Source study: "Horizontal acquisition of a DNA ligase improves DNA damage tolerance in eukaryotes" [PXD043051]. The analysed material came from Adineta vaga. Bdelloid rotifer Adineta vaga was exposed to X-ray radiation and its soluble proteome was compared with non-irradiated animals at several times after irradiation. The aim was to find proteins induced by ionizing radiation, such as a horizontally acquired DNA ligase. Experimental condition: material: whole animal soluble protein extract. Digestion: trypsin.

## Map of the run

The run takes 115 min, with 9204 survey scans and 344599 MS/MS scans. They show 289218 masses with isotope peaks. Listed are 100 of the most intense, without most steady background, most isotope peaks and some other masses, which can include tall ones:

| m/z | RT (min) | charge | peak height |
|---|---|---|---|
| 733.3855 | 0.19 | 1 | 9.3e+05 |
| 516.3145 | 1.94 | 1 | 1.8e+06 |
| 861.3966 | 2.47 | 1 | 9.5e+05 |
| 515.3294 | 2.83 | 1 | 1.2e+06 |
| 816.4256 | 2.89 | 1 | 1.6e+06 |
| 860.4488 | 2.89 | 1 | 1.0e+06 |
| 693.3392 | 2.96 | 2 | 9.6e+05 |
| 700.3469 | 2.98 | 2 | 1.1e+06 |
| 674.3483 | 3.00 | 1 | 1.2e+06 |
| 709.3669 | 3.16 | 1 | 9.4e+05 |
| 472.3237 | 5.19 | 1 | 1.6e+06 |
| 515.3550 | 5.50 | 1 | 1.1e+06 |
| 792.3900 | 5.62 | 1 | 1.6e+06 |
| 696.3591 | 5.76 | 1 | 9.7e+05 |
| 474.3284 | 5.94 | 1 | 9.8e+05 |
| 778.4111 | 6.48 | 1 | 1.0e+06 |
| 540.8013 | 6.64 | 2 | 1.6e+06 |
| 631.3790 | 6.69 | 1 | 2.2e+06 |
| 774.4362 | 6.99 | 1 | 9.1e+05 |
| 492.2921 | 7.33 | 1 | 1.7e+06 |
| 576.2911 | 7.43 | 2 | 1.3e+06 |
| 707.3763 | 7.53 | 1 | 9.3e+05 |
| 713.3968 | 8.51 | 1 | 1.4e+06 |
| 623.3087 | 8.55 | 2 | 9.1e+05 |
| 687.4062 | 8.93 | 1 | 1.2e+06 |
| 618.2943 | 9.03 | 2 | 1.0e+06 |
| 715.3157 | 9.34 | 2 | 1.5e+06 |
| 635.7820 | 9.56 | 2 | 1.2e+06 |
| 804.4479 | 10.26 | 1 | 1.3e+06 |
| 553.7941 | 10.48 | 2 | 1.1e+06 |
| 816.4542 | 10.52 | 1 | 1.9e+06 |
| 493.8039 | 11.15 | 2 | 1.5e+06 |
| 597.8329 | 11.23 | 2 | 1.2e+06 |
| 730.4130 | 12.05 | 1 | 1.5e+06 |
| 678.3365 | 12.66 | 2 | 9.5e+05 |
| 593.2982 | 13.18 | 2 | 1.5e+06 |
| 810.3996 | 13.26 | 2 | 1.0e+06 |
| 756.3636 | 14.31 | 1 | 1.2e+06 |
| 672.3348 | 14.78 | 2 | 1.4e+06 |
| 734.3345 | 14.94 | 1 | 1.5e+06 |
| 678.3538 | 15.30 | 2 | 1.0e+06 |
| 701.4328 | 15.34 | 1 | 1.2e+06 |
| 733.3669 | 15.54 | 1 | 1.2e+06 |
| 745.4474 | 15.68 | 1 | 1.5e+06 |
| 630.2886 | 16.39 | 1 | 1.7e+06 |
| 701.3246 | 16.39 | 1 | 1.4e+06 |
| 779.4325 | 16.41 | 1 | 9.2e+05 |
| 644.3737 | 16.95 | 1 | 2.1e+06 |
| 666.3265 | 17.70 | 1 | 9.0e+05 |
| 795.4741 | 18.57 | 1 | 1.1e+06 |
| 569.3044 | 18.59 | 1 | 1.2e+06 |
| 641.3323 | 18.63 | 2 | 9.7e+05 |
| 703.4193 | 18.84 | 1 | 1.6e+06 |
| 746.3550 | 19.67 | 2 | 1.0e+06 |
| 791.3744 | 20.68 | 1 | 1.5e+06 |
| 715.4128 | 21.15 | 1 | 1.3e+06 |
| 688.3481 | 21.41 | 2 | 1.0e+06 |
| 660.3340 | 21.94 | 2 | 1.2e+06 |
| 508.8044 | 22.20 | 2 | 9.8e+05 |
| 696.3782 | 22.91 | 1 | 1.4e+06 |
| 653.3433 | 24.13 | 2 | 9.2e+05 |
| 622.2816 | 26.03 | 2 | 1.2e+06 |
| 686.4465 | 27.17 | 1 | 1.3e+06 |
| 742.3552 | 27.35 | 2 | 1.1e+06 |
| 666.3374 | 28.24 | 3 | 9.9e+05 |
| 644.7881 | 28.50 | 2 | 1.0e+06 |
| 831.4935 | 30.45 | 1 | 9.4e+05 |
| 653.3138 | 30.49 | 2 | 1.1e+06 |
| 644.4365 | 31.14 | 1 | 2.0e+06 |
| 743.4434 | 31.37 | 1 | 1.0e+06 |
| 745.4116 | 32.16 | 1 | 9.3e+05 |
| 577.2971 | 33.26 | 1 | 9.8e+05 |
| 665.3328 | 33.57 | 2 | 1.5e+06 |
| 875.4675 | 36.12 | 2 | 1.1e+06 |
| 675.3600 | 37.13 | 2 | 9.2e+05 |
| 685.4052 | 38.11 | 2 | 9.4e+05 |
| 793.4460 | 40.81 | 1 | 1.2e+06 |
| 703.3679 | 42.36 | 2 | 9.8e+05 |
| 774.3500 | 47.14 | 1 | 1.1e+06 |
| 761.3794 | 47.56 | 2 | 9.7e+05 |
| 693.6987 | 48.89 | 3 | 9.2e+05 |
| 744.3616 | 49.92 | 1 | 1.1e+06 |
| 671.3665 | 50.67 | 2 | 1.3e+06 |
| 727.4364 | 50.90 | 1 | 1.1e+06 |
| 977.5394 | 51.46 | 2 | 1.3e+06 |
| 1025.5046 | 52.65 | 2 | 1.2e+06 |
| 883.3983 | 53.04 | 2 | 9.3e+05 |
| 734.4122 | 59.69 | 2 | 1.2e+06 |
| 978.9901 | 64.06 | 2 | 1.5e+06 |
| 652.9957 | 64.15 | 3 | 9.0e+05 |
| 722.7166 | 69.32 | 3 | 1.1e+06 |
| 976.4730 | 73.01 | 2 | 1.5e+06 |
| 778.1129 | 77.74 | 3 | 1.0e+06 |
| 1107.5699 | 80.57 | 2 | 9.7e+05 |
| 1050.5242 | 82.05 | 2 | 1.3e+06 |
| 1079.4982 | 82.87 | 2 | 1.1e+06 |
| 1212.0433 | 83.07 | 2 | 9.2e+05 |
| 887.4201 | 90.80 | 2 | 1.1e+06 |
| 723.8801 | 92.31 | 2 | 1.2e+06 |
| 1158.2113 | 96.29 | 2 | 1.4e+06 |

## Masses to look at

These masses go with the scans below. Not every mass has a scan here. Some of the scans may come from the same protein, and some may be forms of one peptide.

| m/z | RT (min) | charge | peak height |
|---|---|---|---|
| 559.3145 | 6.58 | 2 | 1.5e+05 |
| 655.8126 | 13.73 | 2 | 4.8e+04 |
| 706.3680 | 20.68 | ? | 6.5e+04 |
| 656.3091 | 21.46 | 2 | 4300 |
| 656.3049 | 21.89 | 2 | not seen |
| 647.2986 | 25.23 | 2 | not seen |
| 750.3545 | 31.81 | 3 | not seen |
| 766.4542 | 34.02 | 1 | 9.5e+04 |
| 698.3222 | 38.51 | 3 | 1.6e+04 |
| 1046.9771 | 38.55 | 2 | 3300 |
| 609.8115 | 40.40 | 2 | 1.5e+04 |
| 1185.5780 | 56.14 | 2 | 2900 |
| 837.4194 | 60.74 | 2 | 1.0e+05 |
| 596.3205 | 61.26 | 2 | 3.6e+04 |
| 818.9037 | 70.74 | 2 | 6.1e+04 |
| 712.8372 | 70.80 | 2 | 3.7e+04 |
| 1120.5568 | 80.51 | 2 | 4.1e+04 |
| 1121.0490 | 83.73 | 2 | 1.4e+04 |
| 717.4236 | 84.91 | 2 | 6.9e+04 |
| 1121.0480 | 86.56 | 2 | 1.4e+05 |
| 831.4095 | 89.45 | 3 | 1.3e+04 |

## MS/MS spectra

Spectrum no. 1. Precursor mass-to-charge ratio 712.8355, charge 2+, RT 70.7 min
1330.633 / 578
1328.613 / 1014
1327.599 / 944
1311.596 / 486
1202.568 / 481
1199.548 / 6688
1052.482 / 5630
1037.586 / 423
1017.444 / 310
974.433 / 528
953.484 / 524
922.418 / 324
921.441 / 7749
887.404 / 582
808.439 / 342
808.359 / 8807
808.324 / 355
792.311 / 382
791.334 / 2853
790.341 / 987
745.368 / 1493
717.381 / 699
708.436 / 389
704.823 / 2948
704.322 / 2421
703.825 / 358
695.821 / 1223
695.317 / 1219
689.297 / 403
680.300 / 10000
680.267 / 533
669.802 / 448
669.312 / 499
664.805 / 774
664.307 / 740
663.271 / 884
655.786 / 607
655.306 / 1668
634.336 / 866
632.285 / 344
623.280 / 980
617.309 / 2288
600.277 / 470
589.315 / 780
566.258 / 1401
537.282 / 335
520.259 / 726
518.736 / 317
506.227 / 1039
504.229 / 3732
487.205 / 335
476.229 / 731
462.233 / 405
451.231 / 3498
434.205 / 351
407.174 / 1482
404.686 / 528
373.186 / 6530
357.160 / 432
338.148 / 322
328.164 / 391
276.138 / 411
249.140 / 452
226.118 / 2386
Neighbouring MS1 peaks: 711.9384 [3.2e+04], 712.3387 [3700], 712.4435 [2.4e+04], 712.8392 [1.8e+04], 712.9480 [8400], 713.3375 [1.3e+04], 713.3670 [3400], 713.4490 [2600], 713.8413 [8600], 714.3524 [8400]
Rank 1: PQFMLQGGDFER
Certainty: 99%
Runners-up: none found
Source protein: Peptidyl-prolyl cis-trans isomerase (XAT740_LOCUS19049, A0A814Q319, Adineta ricciae)
Peak annotations:
ion	m/z
b2	226.118
b3	373.186
y7(2+)	404.686
internal-QFM	407.174
y3-NH3	434.205
y3	451.231
a4	476.229
b4-NH3	487.205
b4	504.229
internal-QFML	520.259
y4	566.258
a5	589.315
y10(2+)	600.277
b5	617.309
y5	623.280
y11-H2O(2+)	655.306
y11-NH3(2+)	655.786
y6-NH3	663.271
y11(2+)	664.307
y11(2+)+i	664.805
y6	680.300
p-H2O(2+)	703.825
p-NH3(2+)	704.322
p-NH3(2+)+i	704.823
b6	745.368
y7-H2O	790.341
y7-NH3	791.334
y7	808.359
y8	921.441
b9	974.433
y9	1052.482
y10	1199.548
y11	1327.599
y11+i	1328.613

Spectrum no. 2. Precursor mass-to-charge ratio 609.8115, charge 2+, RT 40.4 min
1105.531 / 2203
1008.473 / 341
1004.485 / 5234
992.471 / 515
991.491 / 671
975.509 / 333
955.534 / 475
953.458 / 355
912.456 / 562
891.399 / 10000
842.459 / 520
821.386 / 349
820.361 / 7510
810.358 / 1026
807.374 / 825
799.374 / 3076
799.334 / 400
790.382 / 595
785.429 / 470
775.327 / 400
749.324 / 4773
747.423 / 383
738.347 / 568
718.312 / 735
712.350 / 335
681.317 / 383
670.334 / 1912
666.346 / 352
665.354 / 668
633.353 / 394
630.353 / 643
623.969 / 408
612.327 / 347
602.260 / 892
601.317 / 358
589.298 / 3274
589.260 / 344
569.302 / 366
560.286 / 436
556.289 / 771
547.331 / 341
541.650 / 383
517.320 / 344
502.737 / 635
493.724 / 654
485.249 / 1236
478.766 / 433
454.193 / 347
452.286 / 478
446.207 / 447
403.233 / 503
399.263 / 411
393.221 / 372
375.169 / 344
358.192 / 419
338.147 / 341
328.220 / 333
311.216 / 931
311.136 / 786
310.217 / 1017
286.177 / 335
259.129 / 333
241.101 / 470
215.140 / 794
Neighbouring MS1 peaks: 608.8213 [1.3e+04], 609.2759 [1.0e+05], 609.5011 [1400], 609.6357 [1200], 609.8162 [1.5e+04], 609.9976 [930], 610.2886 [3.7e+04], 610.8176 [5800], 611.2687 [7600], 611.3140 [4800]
Rank 1: ITIAAC[Carbamidomethyl]GELDR
Certainty: 99%
Runners-up: none found
Source protein: Peptidyl-prolyl cis-trans isomerase (XAT740_LOCUS19049, A0A814Q319, Adineta ricciae)
Peak annotations:
ion	m/z
b2	215.140
internal-TIA	286.177
b3-H2O	310.217
b3	328.220
y6(2+)	375.169
b4	399.263
y3	403.233
y8(2+)	446.207
b5-H2O	452.286
y9(2+)	502.737
y5	589.298
b6-H2O	612.327
y6	749.324
y7	820.361
y8	891.399
y9	1004.485
y10	1105.531

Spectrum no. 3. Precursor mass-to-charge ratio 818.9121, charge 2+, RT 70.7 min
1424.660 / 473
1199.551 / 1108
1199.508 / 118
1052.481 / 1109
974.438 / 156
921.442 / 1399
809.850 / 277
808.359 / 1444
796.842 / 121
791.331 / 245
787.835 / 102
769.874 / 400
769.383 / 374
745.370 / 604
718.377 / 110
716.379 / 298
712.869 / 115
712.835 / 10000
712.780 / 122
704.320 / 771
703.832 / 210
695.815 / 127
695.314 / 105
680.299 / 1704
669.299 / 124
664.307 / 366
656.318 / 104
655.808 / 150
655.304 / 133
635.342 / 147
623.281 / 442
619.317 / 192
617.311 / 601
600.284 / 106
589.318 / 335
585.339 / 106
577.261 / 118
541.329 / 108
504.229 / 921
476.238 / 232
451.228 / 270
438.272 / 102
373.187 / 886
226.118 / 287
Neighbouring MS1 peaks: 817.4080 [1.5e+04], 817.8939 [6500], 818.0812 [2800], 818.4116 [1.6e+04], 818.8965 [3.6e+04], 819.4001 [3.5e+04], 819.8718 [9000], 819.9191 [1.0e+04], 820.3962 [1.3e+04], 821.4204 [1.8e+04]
Relative to scan 1, the neutral mass is about 212.15 Da heavier. The peaks in common include that scan's y5, y6, y7, y8, y9, y10, y10(2+) and y11(2+). Shifted by that mass: that scan's b2 to 438.272 (b4 here), b3 to 585.339 (b5 here), b4 to 716.379 (b6 here).
Rank 1: VIPQFMLQGGDFER
Certainty: 99%
Runners-up: none found
Source protein: Peptidyl-prolyl cis-trans isomerase (XAT740_LOCUS19049, A0A814Q319, Adineta ricciae)
Peak annotations:
ion	m/z
internal-PQ	226.118
internal-PQF	373.187
b4	438.272
y3	451.228
internal-PQFM	504.229
b5	585.339
y10(2+)	600.284
internal-PQFML	617.311
y5	623.281
y11-H2O(2+)	655.304
y11-H2O(2+)+i	655.808
y11(2+)	664.307
y6	680.299
y12-H2O(2+)	703.832
y12-NH3(2+)	704.320
y12(2+)	712.835
b6	716.379
internal-PQFMLQ	745.370
y13(2+)	769.383
y7-NH3	791.331
y7	808.359
y8	921.442
y9	1052.481
y10	1199.551
y12	1424.660

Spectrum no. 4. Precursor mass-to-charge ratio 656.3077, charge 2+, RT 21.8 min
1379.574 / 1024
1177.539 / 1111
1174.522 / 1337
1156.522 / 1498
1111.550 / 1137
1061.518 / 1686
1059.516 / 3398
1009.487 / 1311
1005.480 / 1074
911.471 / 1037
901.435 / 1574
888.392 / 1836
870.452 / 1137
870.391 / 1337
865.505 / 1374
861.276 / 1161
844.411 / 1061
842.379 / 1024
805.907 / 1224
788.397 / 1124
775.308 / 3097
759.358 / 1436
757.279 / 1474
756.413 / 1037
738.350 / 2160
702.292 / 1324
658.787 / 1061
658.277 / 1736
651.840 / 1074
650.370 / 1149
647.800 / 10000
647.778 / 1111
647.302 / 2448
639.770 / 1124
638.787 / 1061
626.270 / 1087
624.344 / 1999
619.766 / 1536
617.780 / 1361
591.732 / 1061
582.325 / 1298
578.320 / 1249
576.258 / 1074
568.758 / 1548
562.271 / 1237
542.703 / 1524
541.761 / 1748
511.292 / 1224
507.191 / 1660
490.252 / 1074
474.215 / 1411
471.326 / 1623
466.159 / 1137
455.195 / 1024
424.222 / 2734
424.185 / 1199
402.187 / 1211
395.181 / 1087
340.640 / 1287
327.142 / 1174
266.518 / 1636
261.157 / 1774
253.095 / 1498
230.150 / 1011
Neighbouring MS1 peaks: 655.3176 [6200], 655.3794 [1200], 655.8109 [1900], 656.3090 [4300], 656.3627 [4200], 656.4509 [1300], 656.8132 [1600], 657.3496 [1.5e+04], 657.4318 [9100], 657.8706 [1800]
Rank 1: HN[Deamidated]GTGGYSIYGGK
Certainty: 95%
Runners-up: none found
Source protein: Peptidyl-prolyl cis-trans isomerase (XAT740_LOCUS19049, A0A814Q319, Adineta ricciae)
Peak annotations:
ion	m/z
b2	253.095
y3	261.157
y4	424.222
b6-H2O	507.191
y6	624.344
p-H2O(2+)	647.302
p-NH3(2+)	647.800
b8	775.308
b9-H2O	870.391
b9	888.392
y9	901.435
y11	1059.516
y12-H2O	1156.522

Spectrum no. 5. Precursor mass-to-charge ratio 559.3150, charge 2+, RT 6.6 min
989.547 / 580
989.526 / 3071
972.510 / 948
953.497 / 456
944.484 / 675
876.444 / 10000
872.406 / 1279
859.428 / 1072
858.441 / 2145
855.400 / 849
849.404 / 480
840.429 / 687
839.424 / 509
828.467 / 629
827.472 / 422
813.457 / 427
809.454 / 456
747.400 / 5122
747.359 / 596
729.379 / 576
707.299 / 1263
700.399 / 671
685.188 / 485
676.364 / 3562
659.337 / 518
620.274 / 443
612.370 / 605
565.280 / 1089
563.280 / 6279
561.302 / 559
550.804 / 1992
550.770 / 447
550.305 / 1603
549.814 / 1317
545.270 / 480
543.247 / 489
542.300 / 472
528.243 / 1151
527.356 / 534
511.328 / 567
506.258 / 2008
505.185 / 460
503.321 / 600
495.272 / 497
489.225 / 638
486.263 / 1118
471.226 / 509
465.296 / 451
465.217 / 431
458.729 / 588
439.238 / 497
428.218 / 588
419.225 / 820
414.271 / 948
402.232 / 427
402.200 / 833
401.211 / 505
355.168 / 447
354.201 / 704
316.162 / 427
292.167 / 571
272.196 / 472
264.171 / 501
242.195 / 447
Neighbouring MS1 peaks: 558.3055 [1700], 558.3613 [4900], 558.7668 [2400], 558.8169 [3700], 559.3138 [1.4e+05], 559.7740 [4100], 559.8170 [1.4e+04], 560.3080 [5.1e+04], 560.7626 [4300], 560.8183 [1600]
Rank 1: KIEALGSQSGK
Certainty: 99%
Runners-up: none found
Source protein: Peptidyl-prolyl cis-trans isomerase (XAT740_LOCUS19049, A0A814Q319, Adineta ricciae)
Peak annotations:
ion	m/z
b3-NH3	354.201
y4-H2O	401.211
y4-NH3	402.200
y4	419.225
b10(2+)	486.263
y10(2+)	495.272
y5	506.258
y6-H2O	545.270
p-H2O(2+)	550.305
p-NH3(2+)	550.804
y6	563.280
b6	612.370
y7-NH3	659.337
y7	676.364
y8	747.400
b8-H2O	809.454
b8	827.472
y9-H2O	858.441
y9	876.444
y10-NH3	972.510
y10	989.526

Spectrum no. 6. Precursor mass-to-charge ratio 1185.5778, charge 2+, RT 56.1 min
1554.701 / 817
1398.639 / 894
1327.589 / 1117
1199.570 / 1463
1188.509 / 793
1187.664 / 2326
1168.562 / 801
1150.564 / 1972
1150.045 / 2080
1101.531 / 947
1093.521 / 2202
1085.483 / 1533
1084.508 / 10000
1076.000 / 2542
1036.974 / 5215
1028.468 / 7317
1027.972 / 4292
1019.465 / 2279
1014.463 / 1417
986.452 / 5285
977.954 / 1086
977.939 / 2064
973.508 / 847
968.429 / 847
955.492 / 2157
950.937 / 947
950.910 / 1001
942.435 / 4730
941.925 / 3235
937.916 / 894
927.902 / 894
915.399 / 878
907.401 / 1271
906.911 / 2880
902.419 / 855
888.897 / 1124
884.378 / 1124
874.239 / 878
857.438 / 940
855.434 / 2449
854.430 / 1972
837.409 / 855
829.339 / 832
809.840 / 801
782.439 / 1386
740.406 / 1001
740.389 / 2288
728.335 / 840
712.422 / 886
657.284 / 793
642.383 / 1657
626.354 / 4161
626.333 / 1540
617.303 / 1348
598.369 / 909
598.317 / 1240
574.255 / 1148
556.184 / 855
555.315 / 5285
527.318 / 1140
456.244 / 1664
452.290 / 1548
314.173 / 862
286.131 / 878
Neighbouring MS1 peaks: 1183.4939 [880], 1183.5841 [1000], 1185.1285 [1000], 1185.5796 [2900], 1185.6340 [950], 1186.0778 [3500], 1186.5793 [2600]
Rank 1: no confident match

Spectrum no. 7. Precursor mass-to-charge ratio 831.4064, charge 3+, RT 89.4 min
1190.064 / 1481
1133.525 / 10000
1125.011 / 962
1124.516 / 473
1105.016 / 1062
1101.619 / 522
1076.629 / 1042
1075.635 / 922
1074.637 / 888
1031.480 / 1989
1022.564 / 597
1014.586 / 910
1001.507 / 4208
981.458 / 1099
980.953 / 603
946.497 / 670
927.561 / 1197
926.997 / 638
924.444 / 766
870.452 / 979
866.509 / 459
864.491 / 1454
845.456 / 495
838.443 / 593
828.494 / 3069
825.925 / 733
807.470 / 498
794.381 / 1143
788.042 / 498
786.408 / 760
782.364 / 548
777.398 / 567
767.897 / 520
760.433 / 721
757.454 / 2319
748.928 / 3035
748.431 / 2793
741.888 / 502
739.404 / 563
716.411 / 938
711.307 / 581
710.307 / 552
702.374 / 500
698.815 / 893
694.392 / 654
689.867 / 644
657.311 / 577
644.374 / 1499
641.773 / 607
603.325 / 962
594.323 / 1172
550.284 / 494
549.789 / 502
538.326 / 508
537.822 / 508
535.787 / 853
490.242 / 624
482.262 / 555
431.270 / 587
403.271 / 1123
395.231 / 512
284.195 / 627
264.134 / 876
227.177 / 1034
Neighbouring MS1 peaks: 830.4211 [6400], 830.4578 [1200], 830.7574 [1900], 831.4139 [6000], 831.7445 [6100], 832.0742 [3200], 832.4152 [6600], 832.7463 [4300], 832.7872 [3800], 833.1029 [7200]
Rank 1: IIGFTDLGNHDEFSTE[Methyl]VLEWR
Certainty: 60%
Runners-up: IIGFTDLGNHDEFSTEVLE[Methyl]WR (5%); something else (35%)
The site of the modification is ambiguous.
Source protein: Phosducin domain-containing protein (EDS130_LOCUS3540, A0A813QZF1, Adineta ricciae), if the peptide is right
Peak annotations, assuming the first:
ion	m/z
b2	227.177
b3	284.195
a4	403.271
b4	431.270
y3	490.242
y4	603.325
b7	760.433
y6	845.456
y7	946.497
y16(2+)	980.953
y16(2+)+i	981.458
y17(2+)	1031.480
y18(2+)	1105.016
y19-H2O(2+)	1124.516
y19-NH3(2+)	1125.011
y19(2+)	1133.525
y20(2+)	1190.064

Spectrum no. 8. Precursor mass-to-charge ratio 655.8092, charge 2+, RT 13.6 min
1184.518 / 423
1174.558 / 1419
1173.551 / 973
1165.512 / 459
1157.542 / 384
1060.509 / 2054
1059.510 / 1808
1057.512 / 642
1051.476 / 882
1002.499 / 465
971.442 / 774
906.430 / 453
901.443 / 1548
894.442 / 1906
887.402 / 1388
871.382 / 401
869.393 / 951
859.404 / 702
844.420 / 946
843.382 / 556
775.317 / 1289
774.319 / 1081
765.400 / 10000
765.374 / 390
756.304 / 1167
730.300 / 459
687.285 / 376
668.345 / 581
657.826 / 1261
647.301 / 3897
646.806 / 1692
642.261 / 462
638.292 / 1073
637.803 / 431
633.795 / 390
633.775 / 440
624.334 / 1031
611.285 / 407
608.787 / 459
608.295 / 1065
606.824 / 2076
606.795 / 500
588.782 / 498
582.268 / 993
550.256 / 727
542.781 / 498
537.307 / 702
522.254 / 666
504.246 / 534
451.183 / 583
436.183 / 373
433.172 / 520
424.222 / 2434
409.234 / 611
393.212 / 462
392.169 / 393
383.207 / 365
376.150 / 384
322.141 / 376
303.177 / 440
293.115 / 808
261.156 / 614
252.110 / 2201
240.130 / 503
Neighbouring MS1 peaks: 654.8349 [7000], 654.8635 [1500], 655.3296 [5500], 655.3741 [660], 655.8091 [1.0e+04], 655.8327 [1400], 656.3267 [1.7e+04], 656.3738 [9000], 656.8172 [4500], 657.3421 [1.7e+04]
Relative to scan 4, this peptide measures about 1.00 Da lighter. The peaks in common include scan 4's y3, y4, y6, y9 and y11. Shifted by that mass: that scan's b8 to 774.319, b9 to 887.402.
Rank 1: HNGTGGYSIYGGK
Certainty: 99%
Runners-up: none found
Source protein: Peptidyl-prolyl cis-trans isomerase (XAT740_LOCUS19049, A0A814Q319, Adineta ricciae)
Peak annotations:
ion	m/z
b2	252.110
y3	261.156
b4-H2O	392.169
y4	424.222
y5	537.307
y6	624.334
p-H2O(2+)	646.806
p-NH3(2+)	647.301
b7	687.285
b8-H2O	756.304
b8	774.319
y8	844.420
a9	859.404
b9-H2O	869.393
b9	887.402
y9	901.443
y10	1002.499
y11	1059.510
y11+i	1060.509
y12	1173.551

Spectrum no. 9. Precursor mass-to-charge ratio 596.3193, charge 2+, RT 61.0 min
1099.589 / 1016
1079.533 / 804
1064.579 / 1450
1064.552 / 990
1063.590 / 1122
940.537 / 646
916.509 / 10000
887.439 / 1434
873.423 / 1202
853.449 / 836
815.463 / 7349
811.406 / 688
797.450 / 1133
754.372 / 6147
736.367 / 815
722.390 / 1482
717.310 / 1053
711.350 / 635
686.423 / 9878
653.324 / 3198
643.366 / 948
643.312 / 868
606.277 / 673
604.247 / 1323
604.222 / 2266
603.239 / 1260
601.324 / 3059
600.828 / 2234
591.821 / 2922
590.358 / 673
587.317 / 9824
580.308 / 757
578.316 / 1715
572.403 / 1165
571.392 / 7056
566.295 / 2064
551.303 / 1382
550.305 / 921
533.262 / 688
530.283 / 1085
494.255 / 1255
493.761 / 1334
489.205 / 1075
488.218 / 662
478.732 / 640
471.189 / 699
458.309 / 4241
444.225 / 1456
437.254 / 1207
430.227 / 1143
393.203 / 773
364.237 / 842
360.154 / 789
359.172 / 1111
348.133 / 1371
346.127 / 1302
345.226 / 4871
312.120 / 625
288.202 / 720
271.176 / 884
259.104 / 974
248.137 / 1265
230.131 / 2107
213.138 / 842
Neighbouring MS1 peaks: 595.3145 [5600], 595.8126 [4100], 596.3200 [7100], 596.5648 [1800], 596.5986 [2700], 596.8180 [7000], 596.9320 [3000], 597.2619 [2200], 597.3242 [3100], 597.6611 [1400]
Rank 1: QFTEDLIGLR
Certainty: 99%
Runners-up: none found
Source protein: Palmitoyl-protein hydrolase (XAT740_LOCUS56682, A0A816FD66, Adineta ricciae)
Peak annotations:
ion	m/z
a2	248.137
b2-NH3	259.104
y2-NH3	271.176
y2	288.202
y3	345.226
internal-TED	346.127
b3-H2O	359.172
b3-NH3	360.154
y4	458.309
b4-H2O	488.218
b4-NH3	489.205
y5	571.392
p-H2O(2+)	587.317
b5-H2O	603.239
b5-NH3	604.222
y6	686.423
b6-NH3	717.310
y7-H2O	797.450
y7	815.463
y8	916.509
y9	1063.590

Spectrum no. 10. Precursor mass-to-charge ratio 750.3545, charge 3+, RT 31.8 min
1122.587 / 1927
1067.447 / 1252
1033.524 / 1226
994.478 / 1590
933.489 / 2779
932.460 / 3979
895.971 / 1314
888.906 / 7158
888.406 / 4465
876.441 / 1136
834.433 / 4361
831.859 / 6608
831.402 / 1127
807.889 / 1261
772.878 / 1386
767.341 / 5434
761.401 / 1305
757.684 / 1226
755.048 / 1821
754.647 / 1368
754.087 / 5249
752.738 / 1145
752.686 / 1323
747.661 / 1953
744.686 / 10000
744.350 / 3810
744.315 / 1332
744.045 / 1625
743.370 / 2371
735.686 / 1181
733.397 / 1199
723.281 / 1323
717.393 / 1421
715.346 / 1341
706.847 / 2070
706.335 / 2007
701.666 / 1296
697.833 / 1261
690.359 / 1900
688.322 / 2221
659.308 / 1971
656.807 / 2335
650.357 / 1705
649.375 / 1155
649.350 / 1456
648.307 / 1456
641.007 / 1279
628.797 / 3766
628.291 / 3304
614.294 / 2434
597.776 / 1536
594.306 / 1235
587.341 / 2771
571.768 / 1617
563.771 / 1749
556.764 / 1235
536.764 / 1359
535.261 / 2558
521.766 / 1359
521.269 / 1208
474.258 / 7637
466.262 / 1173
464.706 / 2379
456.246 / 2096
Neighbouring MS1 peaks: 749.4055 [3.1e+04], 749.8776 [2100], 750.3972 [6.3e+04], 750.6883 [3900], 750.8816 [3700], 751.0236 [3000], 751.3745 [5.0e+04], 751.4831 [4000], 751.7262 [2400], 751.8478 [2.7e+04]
Rank 1: RQEYIANGHGEYEEVPTEK
Certainty: 90%
Runners-up: none found
Source protein: Phosducin domain-containing protein (EDS130_LOCUS3540, A0A813QZF1, Adineta ricciae)
Peak annotations:
ion	m/z
y4-H2O	456.246
y4	474.258
b9(2+)	535.261
b10(2+)	563.771
b11(2+)	628.291
b11(2+)+i	628.797
y11(2+)	659.308
b5	690.359
a6	733.397
b6-H2O	743.370
p-H2O(3+)	744.350
p-NH3(3+)	744.686
b6	761.401
y7	831.402
b15(2+)	888.406
b15(2+)+i	888.906
b8	932.460
y8	994.478

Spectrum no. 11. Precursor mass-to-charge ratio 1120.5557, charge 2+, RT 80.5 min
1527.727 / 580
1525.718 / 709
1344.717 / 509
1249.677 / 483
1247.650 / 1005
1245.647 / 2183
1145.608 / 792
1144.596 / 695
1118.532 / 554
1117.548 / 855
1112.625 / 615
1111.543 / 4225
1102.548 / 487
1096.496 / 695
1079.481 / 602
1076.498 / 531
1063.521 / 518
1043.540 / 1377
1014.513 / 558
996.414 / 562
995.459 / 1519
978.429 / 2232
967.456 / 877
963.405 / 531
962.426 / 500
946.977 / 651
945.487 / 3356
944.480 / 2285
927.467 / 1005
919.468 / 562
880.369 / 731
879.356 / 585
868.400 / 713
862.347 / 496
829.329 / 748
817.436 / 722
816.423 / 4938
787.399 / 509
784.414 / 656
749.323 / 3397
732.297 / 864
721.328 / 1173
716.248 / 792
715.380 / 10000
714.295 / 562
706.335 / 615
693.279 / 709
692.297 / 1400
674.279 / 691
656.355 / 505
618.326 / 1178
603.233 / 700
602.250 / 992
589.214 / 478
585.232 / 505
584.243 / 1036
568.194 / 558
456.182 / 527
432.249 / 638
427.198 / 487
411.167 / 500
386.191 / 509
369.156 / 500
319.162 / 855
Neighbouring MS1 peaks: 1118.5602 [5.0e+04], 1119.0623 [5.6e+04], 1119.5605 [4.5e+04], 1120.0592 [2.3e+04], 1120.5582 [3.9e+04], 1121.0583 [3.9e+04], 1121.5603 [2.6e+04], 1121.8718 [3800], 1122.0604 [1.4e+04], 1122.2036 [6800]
Rank 1: NTNGSQFFVTTVQTPWLDGK
Certainty: 99%
Runners-up: none found
Source protein: Peptidyl-prolyl cis-trans isomerase (XAT740_LOCUS19049, A0A814Q319, Adineta ricciae)
Peak annotations:
ion	m/z
y3	319.162
b4-H2O	369.156
y4	432.249
b5-H2O	456.182
b6-H2O	584.243
b6-NH3	585.232
b6	602.250
y5	618.326
y6	715.380
a7	721.328
b7-NH3	732.297
b7	749.323
y7	816.423
b8-NH3	879.356
y16(2+)	927.467
y8	944.480
y17-H2O(2+)	946.977
a9	967.456
b9-NH3	978.429
b9	995.459
y9	1043.540
y19(2+)	1063.521
b10-NH3	1079.481
b10	1096.496
p-H2O(2+)	1111.543
y10	1144.596
y10+i	1145.608
y11	1245.647
y12	1344.717
b14	1525.718

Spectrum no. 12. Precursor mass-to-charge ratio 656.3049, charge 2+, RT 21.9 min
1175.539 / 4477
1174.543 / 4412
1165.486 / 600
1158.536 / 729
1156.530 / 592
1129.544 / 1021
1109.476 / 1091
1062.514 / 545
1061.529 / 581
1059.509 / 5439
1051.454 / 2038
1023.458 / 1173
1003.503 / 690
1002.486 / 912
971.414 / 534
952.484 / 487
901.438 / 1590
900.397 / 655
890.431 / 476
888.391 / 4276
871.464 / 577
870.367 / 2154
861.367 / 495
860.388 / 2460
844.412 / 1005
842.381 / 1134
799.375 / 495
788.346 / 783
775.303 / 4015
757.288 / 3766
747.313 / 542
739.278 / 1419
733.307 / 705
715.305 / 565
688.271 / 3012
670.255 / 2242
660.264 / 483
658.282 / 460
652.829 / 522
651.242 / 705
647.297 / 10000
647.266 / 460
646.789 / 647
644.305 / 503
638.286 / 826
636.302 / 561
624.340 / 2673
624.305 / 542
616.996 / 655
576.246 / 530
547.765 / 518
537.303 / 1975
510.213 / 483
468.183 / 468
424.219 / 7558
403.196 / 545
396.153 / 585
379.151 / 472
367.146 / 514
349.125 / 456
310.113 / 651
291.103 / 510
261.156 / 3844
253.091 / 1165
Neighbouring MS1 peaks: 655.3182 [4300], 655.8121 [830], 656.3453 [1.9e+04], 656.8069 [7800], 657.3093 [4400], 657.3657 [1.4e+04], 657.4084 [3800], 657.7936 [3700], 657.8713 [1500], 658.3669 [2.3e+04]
The same precursor as scan 4 and at about the same time. Shared peaks include that scan's b2, b8, b9, y3, y4, y6, y9 and y11.
Rank 1: HN[Deamidated]GTGGYSIYGGK
Certainty: 99%
Runners-up: none found
Source protein: Peptidyl-prolyl cis-trans isomerase (XAT740_LOCUS19049, A0A814Q319, Adineta ricciae)
Peak annotations:
ion	m/z
b2	253.091
y3	261.156
b3	310.113
b8-H2O(2+)	379.151
y4	424.219
b5	468.183
y5	537.303
y6	624.340
p-H2O(2+)	647.297
b7-H2O	670.255
b7	688.271
b8-H2O	757.288
b8	775.303
y8	844.412
a9	860.388
b9-H2O	870.367
b9	888.391
y9	901.438
y10	1002.486
a10	1023.458
b10	1051.454
y11	1059.509
y12-H2O	1156.530
b12	1165.486
y12	1174.543
y12+i	1175.539

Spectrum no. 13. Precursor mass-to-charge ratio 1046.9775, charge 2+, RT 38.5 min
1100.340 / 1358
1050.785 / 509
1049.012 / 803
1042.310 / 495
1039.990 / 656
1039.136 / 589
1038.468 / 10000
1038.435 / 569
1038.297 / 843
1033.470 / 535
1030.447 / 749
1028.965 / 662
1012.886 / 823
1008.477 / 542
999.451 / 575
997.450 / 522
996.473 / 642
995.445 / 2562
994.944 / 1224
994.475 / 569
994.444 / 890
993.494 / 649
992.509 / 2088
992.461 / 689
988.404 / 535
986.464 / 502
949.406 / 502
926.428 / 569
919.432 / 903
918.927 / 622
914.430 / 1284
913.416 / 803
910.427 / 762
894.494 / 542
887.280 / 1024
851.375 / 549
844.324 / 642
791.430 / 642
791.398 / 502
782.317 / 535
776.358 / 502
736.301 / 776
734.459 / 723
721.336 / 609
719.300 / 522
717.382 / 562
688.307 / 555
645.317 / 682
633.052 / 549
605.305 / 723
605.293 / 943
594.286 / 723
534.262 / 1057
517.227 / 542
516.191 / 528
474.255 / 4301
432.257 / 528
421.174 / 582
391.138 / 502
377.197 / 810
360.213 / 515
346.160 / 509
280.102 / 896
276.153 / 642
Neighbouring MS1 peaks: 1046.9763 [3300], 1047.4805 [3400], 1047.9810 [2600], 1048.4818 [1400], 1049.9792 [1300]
Relative to scan 10, this peptide measures about 156.10 Da lighter. Shared peaks include that scan's y4 and y8. Moved by the same mass: scan 10's b5 to 534.262 (b4 here), b6 to 605.293 (b5 here), b8 to 776.358 (b7 here).
Rank 1: QEYIANGHGEYEEVPTEK
Certainty: 99%
Runners-up: none found
Source protein: Phosducin domain-containing protein (EDS130_LOCUS3540, A0A813QZF1, Adineta ricciae)
Peak annotations:
ion	m/z
y2	276.153
y3	377.197
b3	421.174
y4	474.255
b4-NH3	517.227
b4	534.262
b5	605.293
b7	776.358
b8	913.416
y8	994.475
p-NH3(2+)	1038.468

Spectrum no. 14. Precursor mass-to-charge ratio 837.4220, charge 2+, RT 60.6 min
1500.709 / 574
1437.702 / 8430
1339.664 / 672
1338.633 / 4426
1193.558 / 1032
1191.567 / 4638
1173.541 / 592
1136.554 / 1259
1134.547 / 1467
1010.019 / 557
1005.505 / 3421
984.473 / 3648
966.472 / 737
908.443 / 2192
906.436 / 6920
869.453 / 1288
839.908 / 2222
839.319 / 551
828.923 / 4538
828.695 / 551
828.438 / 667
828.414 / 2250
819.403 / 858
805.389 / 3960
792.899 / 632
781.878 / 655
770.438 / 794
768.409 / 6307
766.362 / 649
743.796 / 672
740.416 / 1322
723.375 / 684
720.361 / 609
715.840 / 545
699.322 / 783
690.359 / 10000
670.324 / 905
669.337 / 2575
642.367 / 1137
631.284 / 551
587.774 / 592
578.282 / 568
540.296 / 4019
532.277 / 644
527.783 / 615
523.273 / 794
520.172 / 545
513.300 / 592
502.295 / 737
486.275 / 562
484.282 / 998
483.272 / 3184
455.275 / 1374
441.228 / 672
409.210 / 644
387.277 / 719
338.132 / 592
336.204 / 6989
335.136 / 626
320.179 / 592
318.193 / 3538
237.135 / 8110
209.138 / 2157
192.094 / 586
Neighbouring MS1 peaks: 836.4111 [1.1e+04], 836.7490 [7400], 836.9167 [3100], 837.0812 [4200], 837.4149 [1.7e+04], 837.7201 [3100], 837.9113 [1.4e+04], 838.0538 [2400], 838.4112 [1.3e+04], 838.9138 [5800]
Rank 1: HVVFGEVTDGMDIVR
Certainty: 99%
Runners-up: none found
Source protein: Peptidyl-prolyl cis-trans isomerase (XAT740_LOCUS19049, A0A814Q319, Adineta ricciae)
Peak annotations:
ion	m/z
a2	209.138
b2	237.135
b3-H2O	318.193
b3	336.204
y3	387.277
a4	455.275
b4	483.272
y4-H2O	484.282
y4	502.295
b5	540.296
y11-NH3(2+)	587.774
b6	669.337
y6	690.359
b7	768.409
y7	805.389
p-H2O(2+)	828.414
b8	869.453
y8	906.436
b9-H2O	966.472
b9	984.473
y9	1005.505
y10	1134.547
y11	1191.567
y12	1338.633
y13	1437.702

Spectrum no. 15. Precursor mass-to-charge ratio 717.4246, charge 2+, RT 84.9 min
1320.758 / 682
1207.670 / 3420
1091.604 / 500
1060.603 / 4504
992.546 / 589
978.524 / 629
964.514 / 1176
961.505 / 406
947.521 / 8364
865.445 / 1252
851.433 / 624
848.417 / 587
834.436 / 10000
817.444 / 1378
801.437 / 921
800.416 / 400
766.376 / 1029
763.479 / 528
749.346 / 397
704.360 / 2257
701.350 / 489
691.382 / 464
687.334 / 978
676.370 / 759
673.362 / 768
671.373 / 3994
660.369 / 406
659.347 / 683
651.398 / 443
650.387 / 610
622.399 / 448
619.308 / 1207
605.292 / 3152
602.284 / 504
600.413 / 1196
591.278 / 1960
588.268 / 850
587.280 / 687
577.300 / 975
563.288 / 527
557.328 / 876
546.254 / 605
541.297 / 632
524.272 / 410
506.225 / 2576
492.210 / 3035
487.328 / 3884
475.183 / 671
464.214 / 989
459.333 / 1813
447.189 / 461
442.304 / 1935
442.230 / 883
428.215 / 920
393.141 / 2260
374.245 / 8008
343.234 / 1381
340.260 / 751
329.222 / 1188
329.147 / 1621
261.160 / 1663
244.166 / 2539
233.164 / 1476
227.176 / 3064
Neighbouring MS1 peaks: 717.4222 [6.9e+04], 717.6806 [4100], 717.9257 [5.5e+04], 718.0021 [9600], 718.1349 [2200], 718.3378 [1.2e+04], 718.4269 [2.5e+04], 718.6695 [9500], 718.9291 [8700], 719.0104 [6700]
Rank 1: ILFLLYNDVVPK
Certainty: 99%
Runners-up: none found
Source protein: Peptidyl-prolyl cis-trans isomerase (XAT740_LOCUS19049, A0A814Q319, Adineta ricciae)
Peak annotations:
ion	m/z
b2	227.176
internal-LF-CO	233.164
y2	244.166
internal-LF	261.160
internal-NDV	329.147
y3	343.234
b3	374.245
internal-YND	393.141
internal-NDVV	428.215
y4	442.304
a4	459.333
b4	487.328
internal-YNDV	492.210
internal-LYND	506.225
y5	557.328
b5	600.413
y6	671.373
b6	763.479
y7	834.436
y8	947.521
b8	992.546
y9	1060.603
b9	1091.604
y10	1207.670
y11	1320.758

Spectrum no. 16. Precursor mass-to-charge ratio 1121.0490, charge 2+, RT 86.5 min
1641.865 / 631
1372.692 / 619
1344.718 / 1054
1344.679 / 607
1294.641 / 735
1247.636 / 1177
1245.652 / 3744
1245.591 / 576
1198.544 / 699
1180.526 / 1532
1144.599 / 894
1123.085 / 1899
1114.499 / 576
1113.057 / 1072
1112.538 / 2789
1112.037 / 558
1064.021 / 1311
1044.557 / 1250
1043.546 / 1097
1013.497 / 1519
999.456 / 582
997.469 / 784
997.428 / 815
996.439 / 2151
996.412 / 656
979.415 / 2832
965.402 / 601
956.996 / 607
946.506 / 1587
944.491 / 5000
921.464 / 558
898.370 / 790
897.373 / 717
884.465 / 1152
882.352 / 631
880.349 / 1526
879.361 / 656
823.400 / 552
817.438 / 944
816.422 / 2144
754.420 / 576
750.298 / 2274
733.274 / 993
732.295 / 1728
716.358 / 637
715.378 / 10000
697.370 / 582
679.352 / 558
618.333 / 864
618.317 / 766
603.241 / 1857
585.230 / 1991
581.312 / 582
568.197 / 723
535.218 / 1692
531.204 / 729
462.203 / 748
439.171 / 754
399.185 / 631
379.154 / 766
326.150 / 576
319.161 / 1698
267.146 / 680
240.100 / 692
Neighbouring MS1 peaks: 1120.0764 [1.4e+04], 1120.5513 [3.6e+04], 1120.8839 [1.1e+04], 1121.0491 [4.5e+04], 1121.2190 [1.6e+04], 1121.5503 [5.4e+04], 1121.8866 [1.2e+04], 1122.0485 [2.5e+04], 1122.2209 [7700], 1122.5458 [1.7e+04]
Against scan 11, the neutral mass is about 0.99 Da heavier. Shared peaks include that scan's y5, y6, y7, y8, y9, y10, y11 and y12. Shifted by that mass, divided by the ion's charge: that scan's b6 to 603.241, b7 to 750.298, b9 to 996.439, y19(2+) to 1064.021.
Rank 1: NTN[Deamidated]GSQFFVTTVQTPWLDGK
Certainty: 75%
Runners-up: N[Deamidated]TNGSQFFVTTVQTPWLDGK (15%); NTNGSQ[Deamidated]FFVTTVQTPWLDGK (10%)
The site of the modification is ambiguous.
Source protein: Peptidyl-prolyl cis-trans isomerase (XAT740_LOCUS19049, A0A814Q319, Adineta ricciae)
Peak annotations, assuming the first:
ion	m/z
y3	319.161
b6-H2O	585.230
b6	603.241
y5	618.317
y6-H2O	697.370
y6	715.378
b7-H2O	732.295
b7-NH3	733.274
b7	750.298
y7	816.422
b8-H2O	879.361
b8-NH3	880.349
b8	897.373
b8+i	898.370
y8	944.491
b9-NH3	979.415
b9	996.439
y18(2+)	1013.497
y9	1043.546
y9+i	1044.557
y19(2+)	1064.021
p-H2O(2+)	1112.037
p-NH3(2+)	1112.538
y10	1144.599
b11-H2O	1180.526
b11	1198.544
y11	1245.652
y12	1344.718

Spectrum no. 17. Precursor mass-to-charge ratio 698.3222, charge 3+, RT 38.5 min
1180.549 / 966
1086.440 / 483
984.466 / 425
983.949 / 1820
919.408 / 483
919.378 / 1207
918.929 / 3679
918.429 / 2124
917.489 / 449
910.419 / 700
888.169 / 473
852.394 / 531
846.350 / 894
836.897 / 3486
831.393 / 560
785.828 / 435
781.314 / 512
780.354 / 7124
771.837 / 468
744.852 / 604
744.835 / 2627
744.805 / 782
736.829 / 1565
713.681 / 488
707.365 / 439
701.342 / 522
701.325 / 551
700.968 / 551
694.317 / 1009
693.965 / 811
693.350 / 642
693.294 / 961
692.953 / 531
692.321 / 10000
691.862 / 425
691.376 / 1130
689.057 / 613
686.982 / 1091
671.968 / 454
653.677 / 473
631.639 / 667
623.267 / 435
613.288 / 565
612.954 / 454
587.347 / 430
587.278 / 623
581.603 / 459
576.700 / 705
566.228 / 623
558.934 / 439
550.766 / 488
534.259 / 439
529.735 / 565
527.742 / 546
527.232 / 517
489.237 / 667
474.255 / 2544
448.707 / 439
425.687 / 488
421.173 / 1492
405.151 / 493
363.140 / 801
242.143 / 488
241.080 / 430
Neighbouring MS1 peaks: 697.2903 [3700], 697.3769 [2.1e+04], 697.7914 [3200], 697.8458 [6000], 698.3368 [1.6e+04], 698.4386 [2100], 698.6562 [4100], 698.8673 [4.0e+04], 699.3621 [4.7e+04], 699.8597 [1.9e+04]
The same neutral mass as scan 13, in a different charge state and at about the same time. The peaks in common include scan 13's b3, b4 and y4.
Rank 1: QEYIANGHGEYEEVPTEK
Certainty: 90%
Runners-up: none found
Source protein: Phosducin domain-containing protein (EDS130_LOCUS3540, A0A813QZF1, Adineta ricciae)
Peak annotations:
ion	m/z
b2-NH3	241.080
b3	421.173
y4	474.255
b4	534.259
b11-NH3(2+)	623.267
p-H2O(3+)	692.321
b6-H2O	701.325
y13(2+)	744.835
y14-NH3(2+)	771.837
y14(2+)	780.354
y15(2+)	836.897
y16(2+)	918.429
y16(2+)+i	918.929
y10	1180.549

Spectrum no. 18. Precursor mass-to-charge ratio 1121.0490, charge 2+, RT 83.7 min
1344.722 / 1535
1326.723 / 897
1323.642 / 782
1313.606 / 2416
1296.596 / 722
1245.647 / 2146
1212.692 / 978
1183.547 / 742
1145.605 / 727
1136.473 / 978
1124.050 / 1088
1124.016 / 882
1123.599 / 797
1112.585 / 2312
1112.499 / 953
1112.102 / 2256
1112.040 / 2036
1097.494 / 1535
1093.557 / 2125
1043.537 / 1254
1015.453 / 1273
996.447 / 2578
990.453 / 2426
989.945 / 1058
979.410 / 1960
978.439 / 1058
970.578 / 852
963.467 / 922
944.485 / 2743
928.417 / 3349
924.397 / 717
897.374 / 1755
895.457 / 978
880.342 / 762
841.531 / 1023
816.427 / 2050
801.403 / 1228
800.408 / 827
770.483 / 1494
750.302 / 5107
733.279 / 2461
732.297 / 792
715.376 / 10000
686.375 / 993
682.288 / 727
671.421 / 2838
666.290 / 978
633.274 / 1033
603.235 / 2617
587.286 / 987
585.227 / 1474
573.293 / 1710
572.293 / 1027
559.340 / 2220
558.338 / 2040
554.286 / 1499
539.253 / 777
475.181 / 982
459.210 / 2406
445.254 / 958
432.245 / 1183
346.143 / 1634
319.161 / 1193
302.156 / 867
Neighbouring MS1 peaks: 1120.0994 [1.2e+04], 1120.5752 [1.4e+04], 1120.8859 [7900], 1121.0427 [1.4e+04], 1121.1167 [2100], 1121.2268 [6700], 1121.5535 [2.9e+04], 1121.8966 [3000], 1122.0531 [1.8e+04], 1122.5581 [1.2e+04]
Compared with scan 11, this peptide measures about 0.99 Da heavier. Shared peaks include that scan's y3, y4, y6, y7, y8, y9, y11 and y12. Moved by the same mass: that scan's b6 to 603.235, b7 to 750.302, b9 to 996.447, b10 to 1097.494.
Rank 1: NTN[Deamidated]GSQFFVTTVQTPWLDGK
Certainty: 55%
Runners-up: N[Deamidated]TNGSQFFVTTVQTPWLDGK (40%)
The site of the modification is ambiguous.
Source protein: Peptidyl-prolyl cis-trans isomerase (XAT740_LOCUS19049, A0A814Q319, Adineta ricciae)
Peak annotations, assuming the first:
ion	m/z
y3	319.161
y4	432.245
b5	475.181
b6-H2O	585.227
b6	603.235
y6	715.376
b7-H2O	732.297
b7-NH3	733.279
b7	750.302
y7	816.427
b8-NH3	880.342
b8	897.374
y8	944.485
b9-H2O	978.439
b9-NH3	979.410
b9	996.447
y9	1043.537
b10	1097.494
p-H2O(2+)	1112.040
y11	1245.647
y12-H2O	1326.723
y12	1344.722

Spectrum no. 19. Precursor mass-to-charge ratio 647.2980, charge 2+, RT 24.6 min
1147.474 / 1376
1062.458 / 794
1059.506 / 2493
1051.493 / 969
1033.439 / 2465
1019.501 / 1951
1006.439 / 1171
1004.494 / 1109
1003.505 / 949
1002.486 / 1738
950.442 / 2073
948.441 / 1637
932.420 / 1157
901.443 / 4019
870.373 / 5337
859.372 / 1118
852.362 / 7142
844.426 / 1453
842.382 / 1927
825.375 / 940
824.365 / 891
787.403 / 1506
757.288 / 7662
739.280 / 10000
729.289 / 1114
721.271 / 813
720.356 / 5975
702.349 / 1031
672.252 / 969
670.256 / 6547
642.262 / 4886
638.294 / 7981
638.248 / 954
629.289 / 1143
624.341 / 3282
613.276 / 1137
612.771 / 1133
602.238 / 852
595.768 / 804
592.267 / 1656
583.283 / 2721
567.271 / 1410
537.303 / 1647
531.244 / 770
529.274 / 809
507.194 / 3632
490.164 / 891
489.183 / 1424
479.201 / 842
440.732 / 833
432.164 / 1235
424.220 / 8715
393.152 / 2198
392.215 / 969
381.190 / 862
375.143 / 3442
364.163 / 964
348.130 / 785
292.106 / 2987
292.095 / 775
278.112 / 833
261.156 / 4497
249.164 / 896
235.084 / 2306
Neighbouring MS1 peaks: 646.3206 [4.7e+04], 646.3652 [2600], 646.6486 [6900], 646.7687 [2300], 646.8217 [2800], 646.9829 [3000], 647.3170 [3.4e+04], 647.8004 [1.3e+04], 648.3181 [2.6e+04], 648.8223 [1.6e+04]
Compared with scan 8, the neutral mass is about 17.02 Da lighter. Recurring here: scan 8's y3, y4, y5, y6, y8, y9, y10 and y11. Moved by the same mass: scan 8's b2 to 235.084, b7 to 670.256, b8 to 757.288, b9 to 870.373.
Rank 1: HN[Ammonia-loss]GTGGYSIYGGK
Certainty: 75%
Runners-up: something else (25%)
Source protein: Peptidyl-prolyl cis-trans isomerase (XAT740_LOCUS19049, A0A814Q319, Adineta ricciae), if the peptide is right
Peak annotations:
ion	m/z
b2	235.084
y3	261.156
internal-GGY	278.112
b3	292.106
b4-H2O	375.143
b4	393.152
y4	424.220
b5-H2O	432.164
a6	479.201
b6-H2O	489.183
b6-NH3	490.164
b6	507.194
y5	537.303
y6	624.341
p-H2O(2+)	638.294
a7	642.262
b7	670.256
b8-H2O	739.280
b8	757.288
y7	787.403
a9	842.382
y8	844.426
b9-H2O	852.362
b9	870.373
y9	901.443
y10	1002.486
b10	1033.439
y11	1059.506
b12	1147.474

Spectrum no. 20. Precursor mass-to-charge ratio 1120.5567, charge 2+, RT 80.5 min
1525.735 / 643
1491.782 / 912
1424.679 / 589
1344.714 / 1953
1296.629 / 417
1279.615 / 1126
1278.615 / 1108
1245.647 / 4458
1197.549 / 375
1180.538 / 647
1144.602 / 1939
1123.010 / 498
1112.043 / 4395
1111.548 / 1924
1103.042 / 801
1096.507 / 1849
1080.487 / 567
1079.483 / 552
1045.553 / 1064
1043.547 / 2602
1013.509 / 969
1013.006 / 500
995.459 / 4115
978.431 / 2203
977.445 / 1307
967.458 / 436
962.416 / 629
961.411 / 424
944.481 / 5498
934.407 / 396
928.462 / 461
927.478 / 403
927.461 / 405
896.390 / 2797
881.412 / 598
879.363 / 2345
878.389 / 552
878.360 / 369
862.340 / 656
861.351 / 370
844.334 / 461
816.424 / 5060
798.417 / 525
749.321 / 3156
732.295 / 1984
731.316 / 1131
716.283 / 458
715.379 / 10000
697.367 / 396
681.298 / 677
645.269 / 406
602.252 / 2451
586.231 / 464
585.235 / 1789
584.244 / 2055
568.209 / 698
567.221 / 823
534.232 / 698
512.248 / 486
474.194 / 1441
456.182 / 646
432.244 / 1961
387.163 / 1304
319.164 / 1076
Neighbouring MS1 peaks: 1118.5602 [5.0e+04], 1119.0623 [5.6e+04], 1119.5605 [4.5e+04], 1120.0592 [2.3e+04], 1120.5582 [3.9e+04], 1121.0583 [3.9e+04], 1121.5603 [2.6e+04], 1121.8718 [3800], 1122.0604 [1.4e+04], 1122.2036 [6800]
Same precursor as scan 11 and at about the same time. The peaks in common include scan 11's y6, y7, y8, y9, y10, y11, y12 and y16(2+).
Rank 1: NTNGSQFFVTTVQTPWLDGK
Certainty: 99%
Runners-up: none found
Source protein: Peptidyl-prolyl cis-trans isomerase (XAT740_LOCUS19049, A0A814Q319, Adineta ricciae)
Peak annotations:
ion	m/z
y3	319.164
b4	387.163
y4	432.244
b5-H2O	456.182
b5	474.194
internal-PWLD	512.248
b6-H2O	584.244
b6	602.252
y6-H2O	697.367
y6	715.379
b7-H2O	731.316
b7-NH3	732.295
b7	749.321
y7-H2O	798.417
y7	816.424
b8-NH3	879.363
b8	896.390
y8-NH3	927.461
y16(2+)	927.478
y8-NH3+i	928.462
y8	944.481
a9	967.458
b9-H2O	977.445
b9-NH3	978.431
b9	995.459
y18(2+)	1013.006
y18(2+)+i	1013.509
y9	1043.547
b10-NH3	1079.483
b10-NH3+i	1080.487
b10	1096.507
p-H2O(2+)	1111.548
p-NH3(2+)	1112.043
y10	1144.602
b11	1197.549
y11	1245.647
b12-H2O	1278.615
b12-H2O+i	1279.615
b12	1296.629
y12	1344.714
b13	1424.679
y13	1491.782
b14	1525.735

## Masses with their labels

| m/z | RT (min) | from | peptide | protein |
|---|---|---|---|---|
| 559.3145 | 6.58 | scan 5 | KIEALGSQSGK | Peptidyl-prolyl cis-trans isomerase (A0A814Q319) |
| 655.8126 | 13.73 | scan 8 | HNGTGGYSIYGGK | Peptidyl-prolyl cis-trans isomerase (A0A814Q319) |
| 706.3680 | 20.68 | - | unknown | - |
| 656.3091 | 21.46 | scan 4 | HN[Deamidated]GTGGYSIYGGK | Peptidyl-prolyl cis-trans isomerase (A0A814Q319) |
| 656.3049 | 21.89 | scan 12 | HN[Deamidated]GTGGYSIYGGK | Peptidyl-prolyl cis-trans isomerase (A0A814Q319) |
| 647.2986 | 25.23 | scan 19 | HN[Ammonia-loss]GTGGYSIYGGK (uncertain) | Peptidyl-prolyl cis-trans isomerase (A0A814Q319), if the peptide is right |
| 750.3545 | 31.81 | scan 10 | RQEYIANGHGEYEEVPTEK | Phosducin domain-containing protein (A0A813QZF1) |
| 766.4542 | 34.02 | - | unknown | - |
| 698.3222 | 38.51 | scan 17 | QEYIANGHGEYEEVPTEK | Phosducin domain-containing protein (A0A813QZF1) |
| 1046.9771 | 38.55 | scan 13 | QEYIANGHGEYEEVPTEK | Phosducin domain-containing protein (A0A813QZF1) |
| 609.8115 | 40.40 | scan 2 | ITIAAC[Carbamidomethyl]GELDR | Peptidyl-prolyl cis-trans isomerase (A0A814Q319) |
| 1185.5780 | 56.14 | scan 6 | unknown | - |
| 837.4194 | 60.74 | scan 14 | HVVFGEVTDGMDIVR | Peptidyl-prolyl cis-trans isomerase (A0A814Q319) |
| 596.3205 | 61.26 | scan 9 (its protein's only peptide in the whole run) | QFTEDLIGLR | Palmitoyl-protein hydrolase (A0A816FD66) (rests on one peptide) |
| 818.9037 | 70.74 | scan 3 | VIPQFMLQGGDFER | Peptidyl-prolyl cis-trans isomerase (A0A814Q319) |
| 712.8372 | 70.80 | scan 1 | PQFMLQGGDFER | Peptidyl-prolyl cis-trans isomerase (A0A814Q319) |
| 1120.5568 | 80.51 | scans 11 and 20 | NTNGSQFFVTTVQTPWLDGK | Peptidyl-prolyl cis-trans isomerase (A0A814Q319) |
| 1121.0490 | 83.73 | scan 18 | NTN[Deamidated]GSQFFVTTVQTPWLDGK (site uncertain) | Peptidyl-prolyl cis-trans isomerase (A0A814Q319) |
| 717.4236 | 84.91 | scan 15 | ILFLLYNDVVPK | Peptidyl-prolyl cis-trans isomerase (A0A814Q319) |
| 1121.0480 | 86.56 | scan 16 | NTN[Deamidated]GSQFFVTTVQTPWLDGK (site uncertain) | Peptidyl-prolyl cis-trans isomerase (A0A814Q319) |
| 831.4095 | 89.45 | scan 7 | IIGFTDLGNHDEFSTE[Methyl]VLEWR (uncertain) | Phosducin domain-containing protein (A0A813QZF1), if the peptide is right |

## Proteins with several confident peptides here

- Scans 1, 2, 3, 4, 5, 8, 11, 12, 14, 15, 16, 18 and 20: 8 peptides of Peptidyl-prolyl cis-trans isomerase (XAT740_LOCUS19049, A0A814Q319, Adineta ricciae). These scans cover residues 20-31, 56-82, 106-151 and 156-166 of its 166 residues. Scan 19 may belong here too.
- Scans 10, 13 and 17: 2 peptides of Phosducin domain-containing protein (EDS130_LOCUS3540, A0A813QZF1, Adineta ricciae). These scans cover residues 53-71 of its 222 residues. Scan 7 may belong here too.